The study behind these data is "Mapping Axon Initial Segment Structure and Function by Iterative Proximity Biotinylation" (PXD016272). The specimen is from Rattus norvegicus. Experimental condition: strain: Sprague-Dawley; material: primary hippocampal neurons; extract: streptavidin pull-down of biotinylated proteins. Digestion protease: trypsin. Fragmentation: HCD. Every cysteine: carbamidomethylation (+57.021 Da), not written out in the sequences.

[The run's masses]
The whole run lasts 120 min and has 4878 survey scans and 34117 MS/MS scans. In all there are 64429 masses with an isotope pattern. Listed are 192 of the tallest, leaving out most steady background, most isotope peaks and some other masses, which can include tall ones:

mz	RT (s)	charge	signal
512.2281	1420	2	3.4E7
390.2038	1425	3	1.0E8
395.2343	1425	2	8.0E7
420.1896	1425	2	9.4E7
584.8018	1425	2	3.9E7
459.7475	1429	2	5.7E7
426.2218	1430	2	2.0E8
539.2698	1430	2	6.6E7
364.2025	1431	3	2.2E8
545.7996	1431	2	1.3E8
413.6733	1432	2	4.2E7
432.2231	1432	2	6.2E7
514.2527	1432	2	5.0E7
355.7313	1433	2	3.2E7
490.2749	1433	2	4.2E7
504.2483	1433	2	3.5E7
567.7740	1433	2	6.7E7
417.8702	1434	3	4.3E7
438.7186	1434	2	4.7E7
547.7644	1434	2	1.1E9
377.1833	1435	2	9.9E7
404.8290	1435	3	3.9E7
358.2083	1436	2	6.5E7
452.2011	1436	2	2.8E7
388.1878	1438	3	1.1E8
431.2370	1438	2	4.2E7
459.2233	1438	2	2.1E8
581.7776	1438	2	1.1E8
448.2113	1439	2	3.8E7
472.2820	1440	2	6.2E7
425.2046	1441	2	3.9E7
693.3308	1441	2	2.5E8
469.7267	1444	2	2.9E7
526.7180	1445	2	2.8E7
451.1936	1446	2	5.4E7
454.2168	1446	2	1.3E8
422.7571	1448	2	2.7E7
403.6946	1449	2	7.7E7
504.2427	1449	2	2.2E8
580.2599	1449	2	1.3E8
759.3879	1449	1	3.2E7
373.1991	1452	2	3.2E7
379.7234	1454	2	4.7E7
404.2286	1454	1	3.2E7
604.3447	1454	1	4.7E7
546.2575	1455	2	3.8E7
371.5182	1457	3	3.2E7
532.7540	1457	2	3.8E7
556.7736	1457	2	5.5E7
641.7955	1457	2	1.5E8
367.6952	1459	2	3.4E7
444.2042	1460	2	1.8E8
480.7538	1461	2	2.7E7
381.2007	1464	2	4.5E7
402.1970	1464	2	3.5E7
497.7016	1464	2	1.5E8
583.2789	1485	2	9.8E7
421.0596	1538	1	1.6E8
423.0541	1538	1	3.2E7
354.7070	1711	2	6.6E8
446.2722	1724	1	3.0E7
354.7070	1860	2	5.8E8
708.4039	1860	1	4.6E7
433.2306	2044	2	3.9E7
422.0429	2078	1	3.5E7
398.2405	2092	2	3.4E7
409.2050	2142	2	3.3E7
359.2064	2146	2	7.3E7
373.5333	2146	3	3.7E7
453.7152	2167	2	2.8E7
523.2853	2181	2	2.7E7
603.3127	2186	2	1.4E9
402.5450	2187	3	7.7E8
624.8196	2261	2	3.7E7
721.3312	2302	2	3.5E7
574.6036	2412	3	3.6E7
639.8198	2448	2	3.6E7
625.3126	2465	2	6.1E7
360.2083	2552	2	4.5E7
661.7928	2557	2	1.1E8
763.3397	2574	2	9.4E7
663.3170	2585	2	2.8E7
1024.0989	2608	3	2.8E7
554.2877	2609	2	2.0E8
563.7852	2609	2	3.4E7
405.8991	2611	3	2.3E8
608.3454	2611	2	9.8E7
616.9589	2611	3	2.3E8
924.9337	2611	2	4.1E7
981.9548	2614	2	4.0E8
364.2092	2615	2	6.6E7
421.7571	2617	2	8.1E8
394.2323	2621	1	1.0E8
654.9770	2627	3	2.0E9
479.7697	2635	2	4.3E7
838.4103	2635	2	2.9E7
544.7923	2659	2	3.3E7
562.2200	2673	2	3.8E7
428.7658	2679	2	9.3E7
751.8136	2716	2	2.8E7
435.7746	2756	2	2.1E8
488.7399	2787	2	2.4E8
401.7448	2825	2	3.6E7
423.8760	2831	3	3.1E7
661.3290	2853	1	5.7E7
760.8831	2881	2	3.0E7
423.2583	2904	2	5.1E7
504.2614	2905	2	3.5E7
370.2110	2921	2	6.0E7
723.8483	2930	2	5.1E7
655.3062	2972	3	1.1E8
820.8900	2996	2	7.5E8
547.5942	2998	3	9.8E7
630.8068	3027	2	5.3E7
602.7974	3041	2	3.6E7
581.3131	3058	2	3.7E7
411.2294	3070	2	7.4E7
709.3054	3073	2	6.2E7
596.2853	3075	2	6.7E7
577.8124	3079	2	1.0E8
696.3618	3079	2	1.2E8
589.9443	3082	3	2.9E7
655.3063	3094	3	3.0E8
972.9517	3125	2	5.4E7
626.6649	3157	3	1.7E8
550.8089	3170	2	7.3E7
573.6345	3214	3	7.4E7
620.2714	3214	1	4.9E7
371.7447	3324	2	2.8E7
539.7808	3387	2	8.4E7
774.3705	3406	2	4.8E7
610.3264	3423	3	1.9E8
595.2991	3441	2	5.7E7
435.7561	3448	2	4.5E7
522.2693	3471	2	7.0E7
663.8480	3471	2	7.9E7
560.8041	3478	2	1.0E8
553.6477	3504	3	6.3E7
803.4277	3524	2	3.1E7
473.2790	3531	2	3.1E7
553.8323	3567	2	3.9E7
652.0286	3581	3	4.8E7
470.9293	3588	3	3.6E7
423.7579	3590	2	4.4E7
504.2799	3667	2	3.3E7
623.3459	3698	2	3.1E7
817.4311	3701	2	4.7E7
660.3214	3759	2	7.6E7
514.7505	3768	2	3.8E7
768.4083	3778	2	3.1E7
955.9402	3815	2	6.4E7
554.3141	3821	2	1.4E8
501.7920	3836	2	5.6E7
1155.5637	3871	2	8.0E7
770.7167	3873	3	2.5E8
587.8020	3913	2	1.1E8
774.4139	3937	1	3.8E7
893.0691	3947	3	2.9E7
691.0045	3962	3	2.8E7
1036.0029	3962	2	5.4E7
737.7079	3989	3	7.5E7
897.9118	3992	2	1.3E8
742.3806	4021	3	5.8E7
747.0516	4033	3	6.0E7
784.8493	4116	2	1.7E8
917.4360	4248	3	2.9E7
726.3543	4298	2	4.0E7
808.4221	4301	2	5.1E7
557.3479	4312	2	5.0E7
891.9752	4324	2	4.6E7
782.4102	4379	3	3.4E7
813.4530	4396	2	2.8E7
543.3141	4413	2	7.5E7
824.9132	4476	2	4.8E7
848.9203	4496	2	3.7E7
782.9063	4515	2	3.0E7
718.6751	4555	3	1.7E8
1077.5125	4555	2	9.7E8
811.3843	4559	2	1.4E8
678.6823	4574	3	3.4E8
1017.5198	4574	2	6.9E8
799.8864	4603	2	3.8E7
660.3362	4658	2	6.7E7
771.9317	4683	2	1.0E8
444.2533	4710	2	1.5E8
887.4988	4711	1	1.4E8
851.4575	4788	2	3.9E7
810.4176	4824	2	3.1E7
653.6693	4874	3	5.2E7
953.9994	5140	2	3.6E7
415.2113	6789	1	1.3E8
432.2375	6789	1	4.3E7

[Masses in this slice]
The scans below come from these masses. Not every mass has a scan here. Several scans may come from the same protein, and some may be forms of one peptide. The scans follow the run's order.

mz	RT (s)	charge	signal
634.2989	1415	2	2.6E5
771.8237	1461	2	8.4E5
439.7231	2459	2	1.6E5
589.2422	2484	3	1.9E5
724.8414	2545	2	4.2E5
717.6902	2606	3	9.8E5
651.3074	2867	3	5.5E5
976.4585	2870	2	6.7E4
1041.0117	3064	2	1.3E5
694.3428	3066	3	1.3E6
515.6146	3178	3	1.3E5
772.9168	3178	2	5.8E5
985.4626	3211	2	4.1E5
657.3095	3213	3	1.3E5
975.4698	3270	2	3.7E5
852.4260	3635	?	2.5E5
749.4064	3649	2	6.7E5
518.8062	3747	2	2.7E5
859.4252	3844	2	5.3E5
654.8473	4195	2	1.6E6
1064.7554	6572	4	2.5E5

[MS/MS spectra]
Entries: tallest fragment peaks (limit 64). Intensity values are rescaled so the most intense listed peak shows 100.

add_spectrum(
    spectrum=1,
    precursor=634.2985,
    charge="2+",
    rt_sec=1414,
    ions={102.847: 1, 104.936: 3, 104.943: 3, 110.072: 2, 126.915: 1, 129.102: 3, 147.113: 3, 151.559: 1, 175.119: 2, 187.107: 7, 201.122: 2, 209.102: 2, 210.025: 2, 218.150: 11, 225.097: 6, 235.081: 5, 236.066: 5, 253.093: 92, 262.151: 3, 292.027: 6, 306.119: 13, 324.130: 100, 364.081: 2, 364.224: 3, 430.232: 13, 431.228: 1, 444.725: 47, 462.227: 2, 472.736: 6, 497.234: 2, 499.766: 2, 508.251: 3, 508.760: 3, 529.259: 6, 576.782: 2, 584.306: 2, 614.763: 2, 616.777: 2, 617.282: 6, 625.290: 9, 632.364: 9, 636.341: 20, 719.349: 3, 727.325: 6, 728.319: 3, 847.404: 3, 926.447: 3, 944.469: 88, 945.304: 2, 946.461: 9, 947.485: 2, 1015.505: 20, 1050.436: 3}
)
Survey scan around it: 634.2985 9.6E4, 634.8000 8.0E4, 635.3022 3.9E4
Interpreted peaks: y1 at 147.113 | y2 at 218.150 | y4 at 430.232 | y7 at 719.349 | y9 at 847.404 | y10 at 944.469 | y10^2 at 472.736 | y11 at 1015.505 | y11^2 at 508.251 | y12^2 at 576.782 | b2 at 253.093 | b3 at 324.130 | b11 at 1050.436 | y1-18 at 129.102 | y2-17 at 201.122 | y10-18 at 926.447 | b2-18 at 235.081 | b3-18 at 306.119 | a2 at 225.097 | precursor-18^2 at 625.290 | int. HA at 209.102 | imm H at 110.072
Sequence: DHAPGATSTPDAK
Certainty: almost certain
Other possibilities: n/a

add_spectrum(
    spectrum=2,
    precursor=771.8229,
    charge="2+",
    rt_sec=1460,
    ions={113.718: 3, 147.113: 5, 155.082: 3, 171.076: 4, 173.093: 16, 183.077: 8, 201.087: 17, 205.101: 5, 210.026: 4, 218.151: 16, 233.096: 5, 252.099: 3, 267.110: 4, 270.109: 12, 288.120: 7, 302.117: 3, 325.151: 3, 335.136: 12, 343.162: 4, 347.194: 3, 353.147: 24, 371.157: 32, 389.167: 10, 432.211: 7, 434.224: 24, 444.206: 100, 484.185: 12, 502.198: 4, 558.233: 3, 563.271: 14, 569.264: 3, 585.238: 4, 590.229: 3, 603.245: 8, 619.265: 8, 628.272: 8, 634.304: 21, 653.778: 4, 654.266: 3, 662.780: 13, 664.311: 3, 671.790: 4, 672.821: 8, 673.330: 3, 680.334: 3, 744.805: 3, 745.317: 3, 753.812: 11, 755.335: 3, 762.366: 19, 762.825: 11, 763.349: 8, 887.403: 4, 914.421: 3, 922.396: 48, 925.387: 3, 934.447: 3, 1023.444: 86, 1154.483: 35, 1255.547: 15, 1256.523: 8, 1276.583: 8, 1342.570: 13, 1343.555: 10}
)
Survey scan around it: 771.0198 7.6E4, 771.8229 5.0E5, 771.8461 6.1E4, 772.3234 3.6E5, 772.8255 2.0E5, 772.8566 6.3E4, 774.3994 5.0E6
Interpreted peaks: y1 at 147.113 | y2 at 218.151 | y3 at 347.194 | y4 at 434.224 | y5 at 563.271 | y6 at 634.304 | y7 at 762.366 | y8 at 922.396 | y9 at 1023.444 | y10 at 1154.483 | y11 at 1255.547 | y11^2 at 628.272 | y12 at 1342.570 | y12^2 at 671.790 | b2 at 201.087 | b3 at 288.120 | b4 at 389.167 | y11-18^2 at 619.265 | y12-18^2 at 662.780 | b2-18 at 183.077 | b3-18 at 270.109 | b4-18 at 371.157 | b5-18 at 502.198 | b6-18 at 603.245 | a2 at 173.093 | precursor-18^2 at 762.825 | int. TM-28 at 205.101 | int. TM at 233.096
Sequence: EASTMTCQAESEAK
Certainty: almost certain
Other possibilities: n/a

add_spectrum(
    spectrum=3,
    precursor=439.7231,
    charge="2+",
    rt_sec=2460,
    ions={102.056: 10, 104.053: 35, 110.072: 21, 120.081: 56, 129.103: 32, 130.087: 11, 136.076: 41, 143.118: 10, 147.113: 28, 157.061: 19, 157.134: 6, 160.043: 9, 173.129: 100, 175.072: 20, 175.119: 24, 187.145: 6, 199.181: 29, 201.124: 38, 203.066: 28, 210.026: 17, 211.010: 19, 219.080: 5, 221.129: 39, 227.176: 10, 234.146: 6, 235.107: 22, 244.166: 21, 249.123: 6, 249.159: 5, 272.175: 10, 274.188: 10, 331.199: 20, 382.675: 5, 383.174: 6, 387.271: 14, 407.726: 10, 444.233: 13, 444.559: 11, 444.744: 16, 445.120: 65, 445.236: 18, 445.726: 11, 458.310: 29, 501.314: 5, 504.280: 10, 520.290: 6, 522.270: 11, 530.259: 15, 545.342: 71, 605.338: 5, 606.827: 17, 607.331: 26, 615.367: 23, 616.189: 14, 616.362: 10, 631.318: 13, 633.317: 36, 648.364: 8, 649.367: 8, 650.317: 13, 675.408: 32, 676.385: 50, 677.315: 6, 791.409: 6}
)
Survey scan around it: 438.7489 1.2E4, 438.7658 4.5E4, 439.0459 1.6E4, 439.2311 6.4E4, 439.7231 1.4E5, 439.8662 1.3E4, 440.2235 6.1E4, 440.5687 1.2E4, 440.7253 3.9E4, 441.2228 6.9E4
Interpreted peaks: y1 at 175.119 | y2 at 274.188 | y3 at 387.271 | y4 at 458.310 | y5 at 545.342 | y6 at 676.385 | y7 at 791.409 | b2 at 203.066 | a2 at 175.072 | imm M at 104.053
Sequence: SDMSAIVR
Certainty: almost certain
Other possibilities: n/a

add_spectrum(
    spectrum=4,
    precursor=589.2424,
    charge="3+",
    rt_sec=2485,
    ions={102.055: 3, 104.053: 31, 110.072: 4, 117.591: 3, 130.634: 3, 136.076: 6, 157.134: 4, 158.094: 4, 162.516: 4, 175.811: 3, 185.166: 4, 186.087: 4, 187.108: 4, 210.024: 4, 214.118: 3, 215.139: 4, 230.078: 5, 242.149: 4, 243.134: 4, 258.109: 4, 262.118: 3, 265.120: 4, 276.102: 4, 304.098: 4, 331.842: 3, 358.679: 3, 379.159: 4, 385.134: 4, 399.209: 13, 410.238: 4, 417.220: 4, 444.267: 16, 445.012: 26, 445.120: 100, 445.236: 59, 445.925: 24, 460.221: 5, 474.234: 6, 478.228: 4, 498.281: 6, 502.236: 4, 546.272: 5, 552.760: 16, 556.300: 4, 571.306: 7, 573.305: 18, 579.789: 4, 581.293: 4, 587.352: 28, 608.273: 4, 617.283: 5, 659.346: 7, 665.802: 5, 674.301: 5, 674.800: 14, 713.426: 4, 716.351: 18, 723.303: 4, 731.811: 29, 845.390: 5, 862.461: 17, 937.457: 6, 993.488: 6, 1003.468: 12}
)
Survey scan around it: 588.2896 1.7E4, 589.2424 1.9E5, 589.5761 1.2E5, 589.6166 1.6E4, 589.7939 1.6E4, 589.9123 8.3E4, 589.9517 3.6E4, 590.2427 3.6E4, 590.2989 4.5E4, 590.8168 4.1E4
Interpreted peaks: y3 at 399.209 | y4 at 498.281 | y6 at 716.351 | y6^2 at 358.679 | y7 at 845.390 | y9 at 1003.468 | y9^2 at 502.236 | y10^2 at 552.760 | y11^2 at 617.283 | y12^2 at 674.301 | y13^2 at 731.811 | b3 at 304.098 | y1-17 at 158.094 | y11-18^2 at 608.273 | y13-17^2 at 723.303 | a3 at 276.102 | imm E at 102.055 | imm M at 104.053 | imm H at 110.072
Sequence: DGMDNETGTESMVSHR
Certainty: almost certain
Other possibilities: n/a

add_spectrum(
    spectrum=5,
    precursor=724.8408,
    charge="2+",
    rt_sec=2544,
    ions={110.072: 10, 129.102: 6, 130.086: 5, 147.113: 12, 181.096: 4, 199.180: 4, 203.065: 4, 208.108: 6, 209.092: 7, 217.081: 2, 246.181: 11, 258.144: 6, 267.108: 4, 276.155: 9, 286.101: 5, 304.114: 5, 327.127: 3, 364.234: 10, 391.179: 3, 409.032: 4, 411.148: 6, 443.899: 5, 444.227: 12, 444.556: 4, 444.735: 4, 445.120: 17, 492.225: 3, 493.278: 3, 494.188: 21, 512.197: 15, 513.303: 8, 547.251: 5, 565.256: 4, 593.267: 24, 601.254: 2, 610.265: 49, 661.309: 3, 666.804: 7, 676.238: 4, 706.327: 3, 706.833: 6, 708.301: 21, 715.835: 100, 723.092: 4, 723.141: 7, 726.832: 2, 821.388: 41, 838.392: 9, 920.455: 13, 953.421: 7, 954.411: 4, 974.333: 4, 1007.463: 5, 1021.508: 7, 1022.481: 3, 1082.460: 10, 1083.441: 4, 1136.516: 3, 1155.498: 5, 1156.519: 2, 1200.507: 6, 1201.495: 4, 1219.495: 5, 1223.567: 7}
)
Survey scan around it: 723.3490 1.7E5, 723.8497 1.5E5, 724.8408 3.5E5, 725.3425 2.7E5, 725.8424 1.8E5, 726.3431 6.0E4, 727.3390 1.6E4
Interpreted peaks: y1 at 147.113 | y2 at 276.155 | y3 at 391.179 | y4 at 492.225 | y5 at 593.267 | y6 at 708.301 | y7 at 821.388 | y8 at 920.455 | y9 at 1021.508 | y10 at 1136.516 | y11 at 1223.567 | y1-18 at 129.102 | y1-17 at 130.086 | y2-18 at 258.144 | b2-18 at 208.108 | b2-17 at 209.092 | b4-17 at 411.148 | b5-17 at 512.197 | b8-18 at 838.392 | b11-18 at 1155.498 | b11-17 at 1156.519 | precursor-18^2 at 715.835 | int. SD at 203.065 | int. DT at 217.081 | int. SDT-18 at 286.101 | int. SDT at 304.114
Sequence: QPSDTVLDTTDEK
Certainty: almost certain
Other possibilities: n/a

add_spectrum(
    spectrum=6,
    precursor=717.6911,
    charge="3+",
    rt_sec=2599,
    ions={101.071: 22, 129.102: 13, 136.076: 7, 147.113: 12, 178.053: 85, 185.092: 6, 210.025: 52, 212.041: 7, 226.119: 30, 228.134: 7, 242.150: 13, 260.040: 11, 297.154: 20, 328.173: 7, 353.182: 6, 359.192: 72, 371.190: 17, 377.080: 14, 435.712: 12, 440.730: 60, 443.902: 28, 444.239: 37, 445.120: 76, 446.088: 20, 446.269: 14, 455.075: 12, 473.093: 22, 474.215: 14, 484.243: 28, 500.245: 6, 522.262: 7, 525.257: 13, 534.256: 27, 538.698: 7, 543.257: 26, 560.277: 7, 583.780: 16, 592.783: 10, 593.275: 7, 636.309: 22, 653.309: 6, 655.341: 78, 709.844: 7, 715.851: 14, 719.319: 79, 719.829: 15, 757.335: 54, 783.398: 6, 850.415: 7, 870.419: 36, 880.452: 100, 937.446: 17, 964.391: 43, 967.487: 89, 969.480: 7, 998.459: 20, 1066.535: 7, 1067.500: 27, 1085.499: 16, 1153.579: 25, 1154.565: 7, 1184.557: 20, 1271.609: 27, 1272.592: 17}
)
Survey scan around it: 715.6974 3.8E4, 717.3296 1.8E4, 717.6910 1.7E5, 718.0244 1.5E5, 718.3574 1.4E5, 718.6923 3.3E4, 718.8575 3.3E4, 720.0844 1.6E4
Interpreted peaks: y1 at 147.113 | y3 at 359.192 | y6 at 655.341 | y6^2 at 328.173 | y7 at 783.398 | y8 at 880.452 | y8^2 at 440.730 | y9 at 967.487 | y9^2 at 484.243 | y11 at 1153.579 | b4 at 474.215 | b7 at 757.335 | b8 at 870.419 | b8^2 at 435.712 | b10 at 1085.499 | b10^2 at 543.257 | b12 at 1271.609 | b12^2 at 636.309 | y1-18 at 129.102 | b3-18^2 at 185.092 | b10-18 at 1067.500 | b10-18^2 at 534.256 | b11-18^2 at 583.780 | int. PQ at 226.119 | int. LQ at 242.150 | int. QPA at 297.154 | int. ELQ-18 at 353.182 | int. ELQ at 371.190 | int. PQPAQ at 522.262 | imm Q at 101.071
Sequence: KEESPGELQSVSPQPAQPDK
Certainty: almost certain
Other possibilities: n/a

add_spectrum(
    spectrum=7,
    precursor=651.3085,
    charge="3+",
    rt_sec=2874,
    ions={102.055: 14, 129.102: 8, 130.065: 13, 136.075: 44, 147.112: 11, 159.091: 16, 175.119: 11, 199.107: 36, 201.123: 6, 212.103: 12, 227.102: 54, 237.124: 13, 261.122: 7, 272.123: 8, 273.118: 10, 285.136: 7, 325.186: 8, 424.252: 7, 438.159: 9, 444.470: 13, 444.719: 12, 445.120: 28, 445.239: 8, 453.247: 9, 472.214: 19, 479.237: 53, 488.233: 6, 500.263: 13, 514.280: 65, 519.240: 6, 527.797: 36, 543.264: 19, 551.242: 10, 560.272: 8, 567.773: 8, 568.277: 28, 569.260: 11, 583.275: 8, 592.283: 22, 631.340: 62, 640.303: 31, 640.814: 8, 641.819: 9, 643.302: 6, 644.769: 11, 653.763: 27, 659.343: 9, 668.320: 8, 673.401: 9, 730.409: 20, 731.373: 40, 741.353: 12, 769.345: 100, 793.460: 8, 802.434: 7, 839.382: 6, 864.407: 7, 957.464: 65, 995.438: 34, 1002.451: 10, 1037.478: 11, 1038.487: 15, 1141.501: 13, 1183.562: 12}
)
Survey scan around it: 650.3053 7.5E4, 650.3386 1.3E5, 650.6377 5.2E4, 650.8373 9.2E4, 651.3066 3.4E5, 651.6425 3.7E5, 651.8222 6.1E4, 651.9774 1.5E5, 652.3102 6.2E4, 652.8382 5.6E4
Interpreted peaks: y1 at 147.112 | y6 at 731.373 | y8 at 957.464 | y8^2 at 479.237 | y10 at 1183.562 | y10^2 at 592.283 | b4 at 472.214 | b5 at 569.260 | b5^2 at 285.136 | b6 at 640.303 | b7 at 769.345 | b9 at 995.438 | y1-18 at 129.102 | y10-18^2 at 583.275 | a7 at 741.353 | imm E at 102.055 | imm W at 159.091
Sequence: RGEEPAEPEPEPTEAWK
Certainty: highly likely
Other possibilities: n/a

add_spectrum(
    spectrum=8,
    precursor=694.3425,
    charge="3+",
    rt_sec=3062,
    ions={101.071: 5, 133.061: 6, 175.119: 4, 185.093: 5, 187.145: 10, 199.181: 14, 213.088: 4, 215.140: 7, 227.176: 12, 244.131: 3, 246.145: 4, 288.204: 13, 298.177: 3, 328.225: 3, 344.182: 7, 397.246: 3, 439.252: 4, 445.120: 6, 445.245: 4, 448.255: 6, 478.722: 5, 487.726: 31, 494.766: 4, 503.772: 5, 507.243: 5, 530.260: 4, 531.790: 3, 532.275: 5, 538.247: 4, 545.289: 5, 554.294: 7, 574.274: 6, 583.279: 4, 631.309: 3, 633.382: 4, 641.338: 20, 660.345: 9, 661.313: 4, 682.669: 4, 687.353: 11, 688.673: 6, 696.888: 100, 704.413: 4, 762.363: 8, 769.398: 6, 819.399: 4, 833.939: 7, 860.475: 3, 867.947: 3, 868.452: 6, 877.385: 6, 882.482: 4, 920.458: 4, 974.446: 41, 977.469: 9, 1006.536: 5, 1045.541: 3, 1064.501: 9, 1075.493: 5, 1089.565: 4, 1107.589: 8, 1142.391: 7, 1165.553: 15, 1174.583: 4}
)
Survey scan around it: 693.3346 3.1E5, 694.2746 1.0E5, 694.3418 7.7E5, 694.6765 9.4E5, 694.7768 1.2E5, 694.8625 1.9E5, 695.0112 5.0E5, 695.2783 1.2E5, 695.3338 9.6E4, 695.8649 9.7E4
Interpreted peaks: y1 at 175.119 | y2 at 288.204 | y4 at 532.275 | y5 at 661.313 | y6 at 762.363 | y7 at 877.385 | y8 at 974.446 | y8^2 at 487.726 | y9 at 1075.493 | y9^2 at 538.247 | b2 at 185.093 | b3 at 298.177 | b4 at 397.246 | b7 at 704.413 | b10 at 1006.536 | b10^2 at 503.772 | b11 at 1107.589 | b11^2 at 554.294 | y8-18^2 at 478.722 | b9-18 at 860.475 | b10-18^2 at 494.766 | b11-18 at 1089.565 | b11-18^2 at 545.289 | precursor-17^3 at 688.673 | imm Q at 101.071
Sequence: SPLVHVASSQTPDTEEDLR
Certainty: almost certain
Other possibilities: n/a

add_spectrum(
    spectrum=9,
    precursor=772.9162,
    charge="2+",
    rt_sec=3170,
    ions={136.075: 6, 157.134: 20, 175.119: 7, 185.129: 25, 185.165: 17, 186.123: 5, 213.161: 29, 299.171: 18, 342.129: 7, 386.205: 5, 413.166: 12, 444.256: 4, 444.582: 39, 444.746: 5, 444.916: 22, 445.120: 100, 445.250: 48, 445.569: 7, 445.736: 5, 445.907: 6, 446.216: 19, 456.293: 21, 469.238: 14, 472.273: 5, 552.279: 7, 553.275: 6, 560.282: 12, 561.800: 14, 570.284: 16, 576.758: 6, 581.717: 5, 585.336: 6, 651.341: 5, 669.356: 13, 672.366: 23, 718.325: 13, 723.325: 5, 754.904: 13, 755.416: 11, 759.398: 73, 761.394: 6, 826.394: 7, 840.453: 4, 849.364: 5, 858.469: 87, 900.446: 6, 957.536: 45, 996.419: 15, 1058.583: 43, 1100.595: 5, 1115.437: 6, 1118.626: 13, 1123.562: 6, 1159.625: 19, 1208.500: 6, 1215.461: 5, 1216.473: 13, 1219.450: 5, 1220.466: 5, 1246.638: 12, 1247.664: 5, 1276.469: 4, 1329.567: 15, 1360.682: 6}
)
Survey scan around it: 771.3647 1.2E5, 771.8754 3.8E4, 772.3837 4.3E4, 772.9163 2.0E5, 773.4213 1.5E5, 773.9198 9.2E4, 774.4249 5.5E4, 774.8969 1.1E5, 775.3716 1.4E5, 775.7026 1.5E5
Interpreted peaks: y1 at 175.119 | y4 at 456.293 | y5 at 585.336 | y6 at 672.366 | y7 at 759.398 | y8 at 858.469 | y9 at 957.536 | y10 at 1058.583 | y11 at 1159.625 | b2 at 185.129 | b3 at 299.171 | b4 at 386.205 | y8-18 at 840.453 | b5-18 at 469.238 | b6-18 at 570.284 | b7-18 at 669.356 | a2 at 157.134
Sequence: AINSTTVVSSEPLAR
Certainty: almost certain
Other possibilities: n/a

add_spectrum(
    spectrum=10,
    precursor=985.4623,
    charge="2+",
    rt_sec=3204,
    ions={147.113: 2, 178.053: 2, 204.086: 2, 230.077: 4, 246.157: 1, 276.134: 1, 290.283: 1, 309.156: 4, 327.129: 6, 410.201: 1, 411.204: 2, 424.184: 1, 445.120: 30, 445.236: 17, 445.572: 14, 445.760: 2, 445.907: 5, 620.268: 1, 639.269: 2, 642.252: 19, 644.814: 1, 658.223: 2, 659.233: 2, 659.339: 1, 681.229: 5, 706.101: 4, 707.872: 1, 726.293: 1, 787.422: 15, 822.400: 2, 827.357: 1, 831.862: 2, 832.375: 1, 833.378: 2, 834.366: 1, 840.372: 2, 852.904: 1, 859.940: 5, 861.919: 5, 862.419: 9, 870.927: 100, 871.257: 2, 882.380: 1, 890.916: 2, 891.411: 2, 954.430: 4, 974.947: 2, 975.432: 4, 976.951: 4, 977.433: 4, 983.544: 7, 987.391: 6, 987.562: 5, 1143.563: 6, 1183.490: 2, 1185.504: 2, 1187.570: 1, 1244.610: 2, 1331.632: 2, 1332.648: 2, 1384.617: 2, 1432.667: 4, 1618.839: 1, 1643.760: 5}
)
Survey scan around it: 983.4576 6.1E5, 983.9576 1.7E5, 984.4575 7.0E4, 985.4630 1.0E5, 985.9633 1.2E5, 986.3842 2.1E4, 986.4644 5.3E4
Interpreted peaks: y1 at 147.113 | y7 at 787.422 | y9 at 983.544 | y10 at 1143.563 | y11 at 1244.610 | y12 at 1331.632 | y15^2 at 822.400 | y16^2 at 870.927 | b2 at 230.077 | b3 at 327.129 | b4 at 424.184 | b6 at 639.269 | b7 at 726.293 | b8 at 827.357 | b9 at 987.391 | b11 at 1183.490 | y16-18^2 at 861.919 | y16-17^2 at 862.419 | precursor-17^2 at 976.951 | int. PPN at 309.156 | int. PPNT at 410.201
Sequence: NDPPNTSTCPVPEDSLVK
Certainty: almost certain
Other possibilities: n/a

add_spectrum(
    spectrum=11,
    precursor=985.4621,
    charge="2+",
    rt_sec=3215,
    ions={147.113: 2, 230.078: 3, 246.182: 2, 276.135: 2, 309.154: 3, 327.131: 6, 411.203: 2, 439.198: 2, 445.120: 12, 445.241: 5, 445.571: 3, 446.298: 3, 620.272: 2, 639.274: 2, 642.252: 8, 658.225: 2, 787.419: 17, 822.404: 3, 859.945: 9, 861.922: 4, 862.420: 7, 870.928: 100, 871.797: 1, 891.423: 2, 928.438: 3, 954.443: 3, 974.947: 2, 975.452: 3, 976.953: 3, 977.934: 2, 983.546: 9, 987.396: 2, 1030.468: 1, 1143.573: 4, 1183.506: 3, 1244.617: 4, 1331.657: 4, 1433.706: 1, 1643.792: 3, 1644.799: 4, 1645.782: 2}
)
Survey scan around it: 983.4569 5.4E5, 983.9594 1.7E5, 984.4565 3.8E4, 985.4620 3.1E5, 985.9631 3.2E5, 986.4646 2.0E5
The same precursor as scan 10 and at about the same time. Shared peaks include scan 10's y1, y7, y9, y10, y11, y12, y15^2 and y16^2.
Interpreted peaks: y1 at 147.113 | y2 at 246.182 | y4 at 446.298 | y7 at 787.419 | y9 at 983.546 | y10 at 1143.573 | y11 at 1244.617 | y12 at 1331.657 | y15 at 1643.792 | y15^2 at 822.404 | y16^2 at 870.928 | y17^2 at 928.438 | b2 at 230.078 | b3 at 327.131 | b6 at 639.274 | b11 at 1183.506 | y16-18^2 at 861.922 | y16-17^2 at 862.420 | precursor-17^2 at 976.953 | int. PPN at 309.154 | y15+i at 1644.799
Sequence: NDPPNTSTCPVPEDSLVK
Certainty: almost certain
Other possibilities: n/a

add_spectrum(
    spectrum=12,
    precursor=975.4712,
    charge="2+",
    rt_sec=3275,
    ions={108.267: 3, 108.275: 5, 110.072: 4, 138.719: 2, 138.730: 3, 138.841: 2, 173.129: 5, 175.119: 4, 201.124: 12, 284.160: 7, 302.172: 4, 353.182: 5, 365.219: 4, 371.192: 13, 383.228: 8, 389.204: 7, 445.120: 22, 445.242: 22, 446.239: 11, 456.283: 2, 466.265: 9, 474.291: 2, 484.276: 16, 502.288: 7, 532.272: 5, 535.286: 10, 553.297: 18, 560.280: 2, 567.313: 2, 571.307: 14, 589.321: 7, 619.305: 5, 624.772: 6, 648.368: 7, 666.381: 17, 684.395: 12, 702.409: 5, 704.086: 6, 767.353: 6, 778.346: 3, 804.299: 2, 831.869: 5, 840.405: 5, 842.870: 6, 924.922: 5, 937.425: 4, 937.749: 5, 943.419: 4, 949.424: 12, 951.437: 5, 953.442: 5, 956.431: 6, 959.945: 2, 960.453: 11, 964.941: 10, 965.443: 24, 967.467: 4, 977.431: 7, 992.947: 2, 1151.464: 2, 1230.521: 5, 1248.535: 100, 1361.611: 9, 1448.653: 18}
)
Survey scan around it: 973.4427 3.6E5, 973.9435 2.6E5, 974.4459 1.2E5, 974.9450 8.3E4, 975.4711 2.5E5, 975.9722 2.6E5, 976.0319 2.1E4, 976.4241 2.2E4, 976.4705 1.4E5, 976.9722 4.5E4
Interpreted peaks: y5 at 445.242 | y6 at 532.272 | y7 at 619.305 | y11 at 949.424 | y14 at 1248.535 | y14^2 at 624.772 | y15 at 1361.611 | y16 at 1448.653 | b2 at 201.124 | b3 at 302.172 | b4 at 389.204 | b5 at 502.288 | b6 at 589.321 | b7 at 702.409 | y14-18 at 1230.521 | b3-18 at 284.160 | b4-18 at 371.192 | b5-18 at 484.276 | b6-18 at 571.307 | b7-18 at 684.395 | a2 at 173.129 | a5 at 474.291
Sequence: TVTSLSLPSDGTGDSSPGSGK
Certainty: almost certain
Other possibilities: n/a

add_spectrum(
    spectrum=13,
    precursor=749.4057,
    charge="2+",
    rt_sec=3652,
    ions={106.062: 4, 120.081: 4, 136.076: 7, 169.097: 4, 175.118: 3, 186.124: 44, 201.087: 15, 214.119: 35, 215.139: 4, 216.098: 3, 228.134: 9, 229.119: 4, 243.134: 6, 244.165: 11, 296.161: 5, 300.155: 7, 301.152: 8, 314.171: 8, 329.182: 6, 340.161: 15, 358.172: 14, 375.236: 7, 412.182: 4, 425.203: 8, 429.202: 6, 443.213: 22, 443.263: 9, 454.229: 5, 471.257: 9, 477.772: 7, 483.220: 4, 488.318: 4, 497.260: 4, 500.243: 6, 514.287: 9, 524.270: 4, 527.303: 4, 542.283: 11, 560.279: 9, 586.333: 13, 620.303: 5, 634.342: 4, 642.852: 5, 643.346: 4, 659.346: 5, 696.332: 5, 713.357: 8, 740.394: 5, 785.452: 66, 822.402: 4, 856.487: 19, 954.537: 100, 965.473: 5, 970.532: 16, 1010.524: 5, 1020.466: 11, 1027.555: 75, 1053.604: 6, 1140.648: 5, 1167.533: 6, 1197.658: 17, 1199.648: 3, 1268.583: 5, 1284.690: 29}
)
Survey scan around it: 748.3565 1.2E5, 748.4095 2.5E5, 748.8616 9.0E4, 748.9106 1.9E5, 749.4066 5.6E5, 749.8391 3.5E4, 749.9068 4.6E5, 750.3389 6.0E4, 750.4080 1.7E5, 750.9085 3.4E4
Interpreted peaks: y1 at 175.118 | y3 at 375.236 | y4 at 488.318 | y7 at 785.452 | y8 at 856.487 | y9 at 970.532 | y10 at 1027.555 | y10^2 at 514.287 | y11 at 1140.648 | y12 at 1197.658 | y13 at 1284.690 | y13^2 at 642.852 | b2 at 214.119 | b3 at 301.152 | b4 at 358.172 | b5 at 471.257 | b8 at 713.357 | y10-17 at 1010.524 | y13-17^2 at 634.342 | b4-18 at 340.161 | b5-17 at 454.229 | b8-17 at 696.332 | a2 at 186.124 | a5 at 443.263 | precursor-18^2 at 740.394 | int. AP at 169.097 | int. AE at 201.087 | int. EL-28 at 215.139 | int. GIG at 228.134 | int. EL at 243.134 | int. AEL-18 at 296.161 | int. AEL at 314.171
Sequence: NVSGIGNAPAELSLR
Certainty: almost certain
Other possibilities: n/a

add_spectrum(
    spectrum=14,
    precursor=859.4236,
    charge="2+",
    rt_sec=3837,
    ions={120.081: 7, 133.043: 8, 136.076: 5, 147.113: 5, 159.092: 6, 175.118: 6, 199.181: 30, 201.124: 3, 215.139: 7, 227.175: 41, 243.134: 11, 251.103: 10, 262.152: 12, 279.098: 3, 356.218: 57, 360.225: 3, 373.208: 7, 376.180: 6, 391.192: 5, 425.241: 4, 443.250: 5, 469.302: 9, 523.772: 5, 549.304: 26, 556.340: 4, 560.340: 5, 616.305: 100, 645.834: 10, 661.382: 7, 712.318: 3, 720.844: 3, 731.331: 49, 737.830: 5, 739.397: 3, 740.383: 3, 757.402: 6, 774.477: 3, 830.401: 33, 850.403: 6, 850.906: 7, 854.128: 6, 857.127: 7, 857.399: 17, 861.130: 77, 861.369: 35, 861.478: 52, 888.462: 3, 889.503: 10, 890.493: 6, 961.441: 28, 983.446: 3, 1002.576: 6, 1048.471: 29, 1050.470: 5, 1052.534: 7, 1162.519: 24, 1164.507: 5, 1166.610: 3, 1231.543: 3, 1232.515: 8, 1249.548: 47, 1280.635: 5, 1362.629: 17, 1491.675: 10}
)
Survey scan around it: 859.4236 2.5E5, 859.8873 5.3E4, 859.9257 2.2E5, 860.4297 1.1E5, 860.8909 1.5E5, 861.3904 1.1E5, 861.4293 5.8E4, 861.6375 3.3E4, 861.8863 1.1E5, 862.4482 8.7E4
Interpreted peaks: y1 at 175.118 | y2 at 262.152 | y3 at 391.192 | y5 at 616.305 | y6 at 731.331 | y7 at 830.401 | y8 at 961.441 | y9 at 1048.471 | y10 at 1162.519 | y11 at 1249.548 | y12 at 1362.629 | y13 at 1491.675 | b2 at 227.175 | b3 at 356.218 | b4 at 469.302 | b5 at 556.340 | b7 at 757.402 | y11-18 at 1231.543 | y11-17 at 1232.515 | y13-17^2 at 737.830 | b7-18 at 739.397 | b7-17 at 740.383 | a2 at 199.181 | precursor-17^2 at 850.906 | int. LS at 201.124 | int. LE-28 at 215.139 | int. LE at 243.134 | int. LELS at 443.250
Sequence: LLELSNSMVDPQESR
Certainty: almost certain
Other possibilities: n/a

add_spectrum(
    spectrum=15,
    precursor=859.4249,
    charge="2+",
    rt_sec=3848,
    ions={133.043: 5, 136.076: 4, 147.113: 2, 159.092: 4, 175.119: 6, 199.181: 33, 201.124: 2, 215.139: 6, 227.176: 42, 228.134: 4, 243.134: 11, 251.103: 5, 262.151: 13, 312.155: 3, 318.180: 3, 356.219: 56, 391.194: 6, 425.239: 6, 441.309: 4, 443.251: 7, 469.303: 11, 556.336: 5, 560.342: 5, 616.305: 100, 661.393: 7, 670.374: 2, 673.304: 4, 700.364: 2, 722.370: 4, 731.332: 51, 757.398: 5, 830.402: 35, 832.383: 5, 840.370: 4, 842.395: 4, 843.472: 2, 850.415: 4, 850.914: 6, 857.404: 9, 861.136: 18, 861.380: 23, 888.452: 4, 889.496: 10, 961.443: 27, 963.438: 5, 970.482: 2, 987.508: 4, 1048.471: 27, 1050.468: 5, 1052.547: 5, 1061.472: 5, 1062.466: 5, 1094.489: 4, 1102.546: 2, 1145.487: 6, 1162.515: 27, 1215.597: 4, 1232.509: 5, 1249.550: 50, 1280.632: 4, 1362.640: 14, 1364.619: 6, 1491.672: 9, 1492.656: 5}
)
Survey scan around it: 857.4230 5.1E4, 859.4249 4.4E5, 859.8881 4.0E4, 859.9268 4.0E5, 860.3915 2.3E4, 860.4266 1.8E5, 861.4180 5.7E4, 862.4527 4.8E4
The same precursor as scan 14 and at about the same time. The peaks in common include that scan's y6, y7, y8, y9, y10, y11, y12 and y13.
Interpreted peaks: y1 at 175.119 | y2 at 262.151 | y3 at 391.194 | y5 at 616.305 | y6 at 731.332 | y7 at 830.402 | y8 at 961.443 | y9 at 1048.471 | y10 at 1162.515 | y11 at 1249.550 | y12 at 1362.640 | y13 at 1491.672 | b2 at 227.176 | b3 at 356.219 | b4 at 469.303 | b5 at 556.336 | b6 at 670.374 | b8 at 888.452 | b10 at 1102.546 | y10-17 at 1145.487 | y12-17^2 at 673.304 | b9-17 at 970.482 | a2 at 199.181 | a4 at 441.309 | precursor-18^2 at 850.415 | precursor-17^2 at 850.914 | int. LS at 201.124 | int. LE-28 at 215.139 | int. LE at 243.134 | int. VDP at 312.155 | int. LELS at 443.251
Sequence: LLELSNSMVDPQESR
Certainty: almost certain
Other possibilities: n/a

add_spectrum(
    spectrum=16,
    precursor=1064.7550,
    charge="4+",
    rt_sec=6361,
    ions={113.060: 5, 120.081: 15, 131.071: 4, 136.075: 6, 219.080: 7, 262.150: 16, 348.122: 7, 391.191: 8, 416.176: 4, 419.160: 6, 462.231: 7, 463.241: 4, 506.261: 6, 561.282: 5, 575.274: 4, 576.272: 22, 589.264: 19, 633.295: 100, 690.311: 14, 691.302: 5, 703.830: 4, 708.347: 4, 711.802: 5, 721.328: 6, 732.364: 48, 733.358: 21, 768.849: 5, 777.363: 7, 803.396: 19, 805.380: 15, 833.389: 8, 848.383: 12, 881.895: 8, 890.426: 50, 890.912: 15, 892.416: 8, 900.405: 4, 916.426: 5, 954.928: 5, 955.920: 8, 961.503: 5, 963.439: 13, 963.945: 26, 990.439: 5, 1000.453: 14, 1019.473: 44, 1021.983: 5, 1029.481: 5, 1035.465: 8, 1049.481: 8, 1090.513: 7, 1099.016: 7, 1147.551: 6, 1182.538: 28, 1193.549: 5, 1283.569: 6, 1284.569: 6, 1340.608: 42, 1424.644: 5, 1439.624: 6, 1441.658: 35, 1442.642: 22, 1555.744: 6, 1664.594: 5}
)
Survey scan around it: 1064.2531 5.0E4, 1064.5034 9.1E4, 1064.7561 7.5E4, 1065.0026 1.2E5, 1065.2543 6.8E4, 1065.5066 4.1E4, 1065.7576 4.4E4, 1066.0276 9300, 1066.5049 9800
Interpreted peaks: -
Sequence: no confident match

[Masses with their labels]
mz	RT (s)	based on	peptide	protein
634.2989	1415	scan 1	DHAPGATSTPDAK	Gprin3
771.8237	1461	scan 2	EASTMTCQAESEAK	Gprin3
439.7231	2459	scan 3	SDMSAIVR	Dvl1
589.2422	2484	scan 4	DGMDNETGTESMVSHR	Dvl1
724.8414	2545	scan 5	QPSDTVLDTTDEK	Gprin3
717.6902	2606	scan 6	KEESPGELQSVSPQPAQPDK	Gprin3
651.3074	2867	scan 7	RGEEPAEPEPEPTEAWK	Epb41
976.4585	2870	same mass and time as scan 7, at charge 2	RGEEPAEPEPEPTEAWK	Epb41
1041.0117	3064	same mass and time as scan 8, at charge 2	SPLVHVASSQTPDTEEDLR	Gprin3
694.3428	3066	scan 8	SPLVHVASSQTPDTEEDLR	Gprin3
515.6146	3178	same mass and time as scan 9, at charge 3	AINSTTVVSSEPLAR	Gprin3
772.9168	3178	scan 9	AINSTTVVSSEPLAR	Gprin3
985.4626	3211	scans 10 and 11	NDPPNTSTCPVPEDSLVK	Gprin3
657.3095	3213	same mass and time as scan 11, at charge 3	NDPPNTSTCPVPEDSLVK	Gprin3
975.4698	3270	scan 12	TVTSLSLPSDGTGDSSPGSGK	Gprin3
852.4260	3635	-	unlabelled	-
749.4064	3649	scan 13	NVSGIGNAPAELSLR	Gprin3
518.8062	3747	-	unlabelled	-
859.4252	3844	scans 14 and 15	LLELSNSMVDPQESR	Gprin3
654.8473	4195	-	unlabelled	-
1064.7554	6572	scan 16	unlabelled	-

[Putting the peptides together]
- Scans 1, 2, 5, 6, 8, 9, 10, 11, 12, 13, 14 and 15: 10 peptides of GPRIN family member 3 (Gprin3, A0ABK0LZG4). These scans cover residues 71-105, 188-205, 272-286, 294-306, 342-355, 417-431, 468-486, 591-603 and 639-659 of its 812 residues.
- Scans 3 and 4: 2 peptides of Segment polarity protein dishevelled homolog DVL-1 (Dvl1, Q9WVB9). These scans cover residues 129-144 and 413-420 of its 695 residues.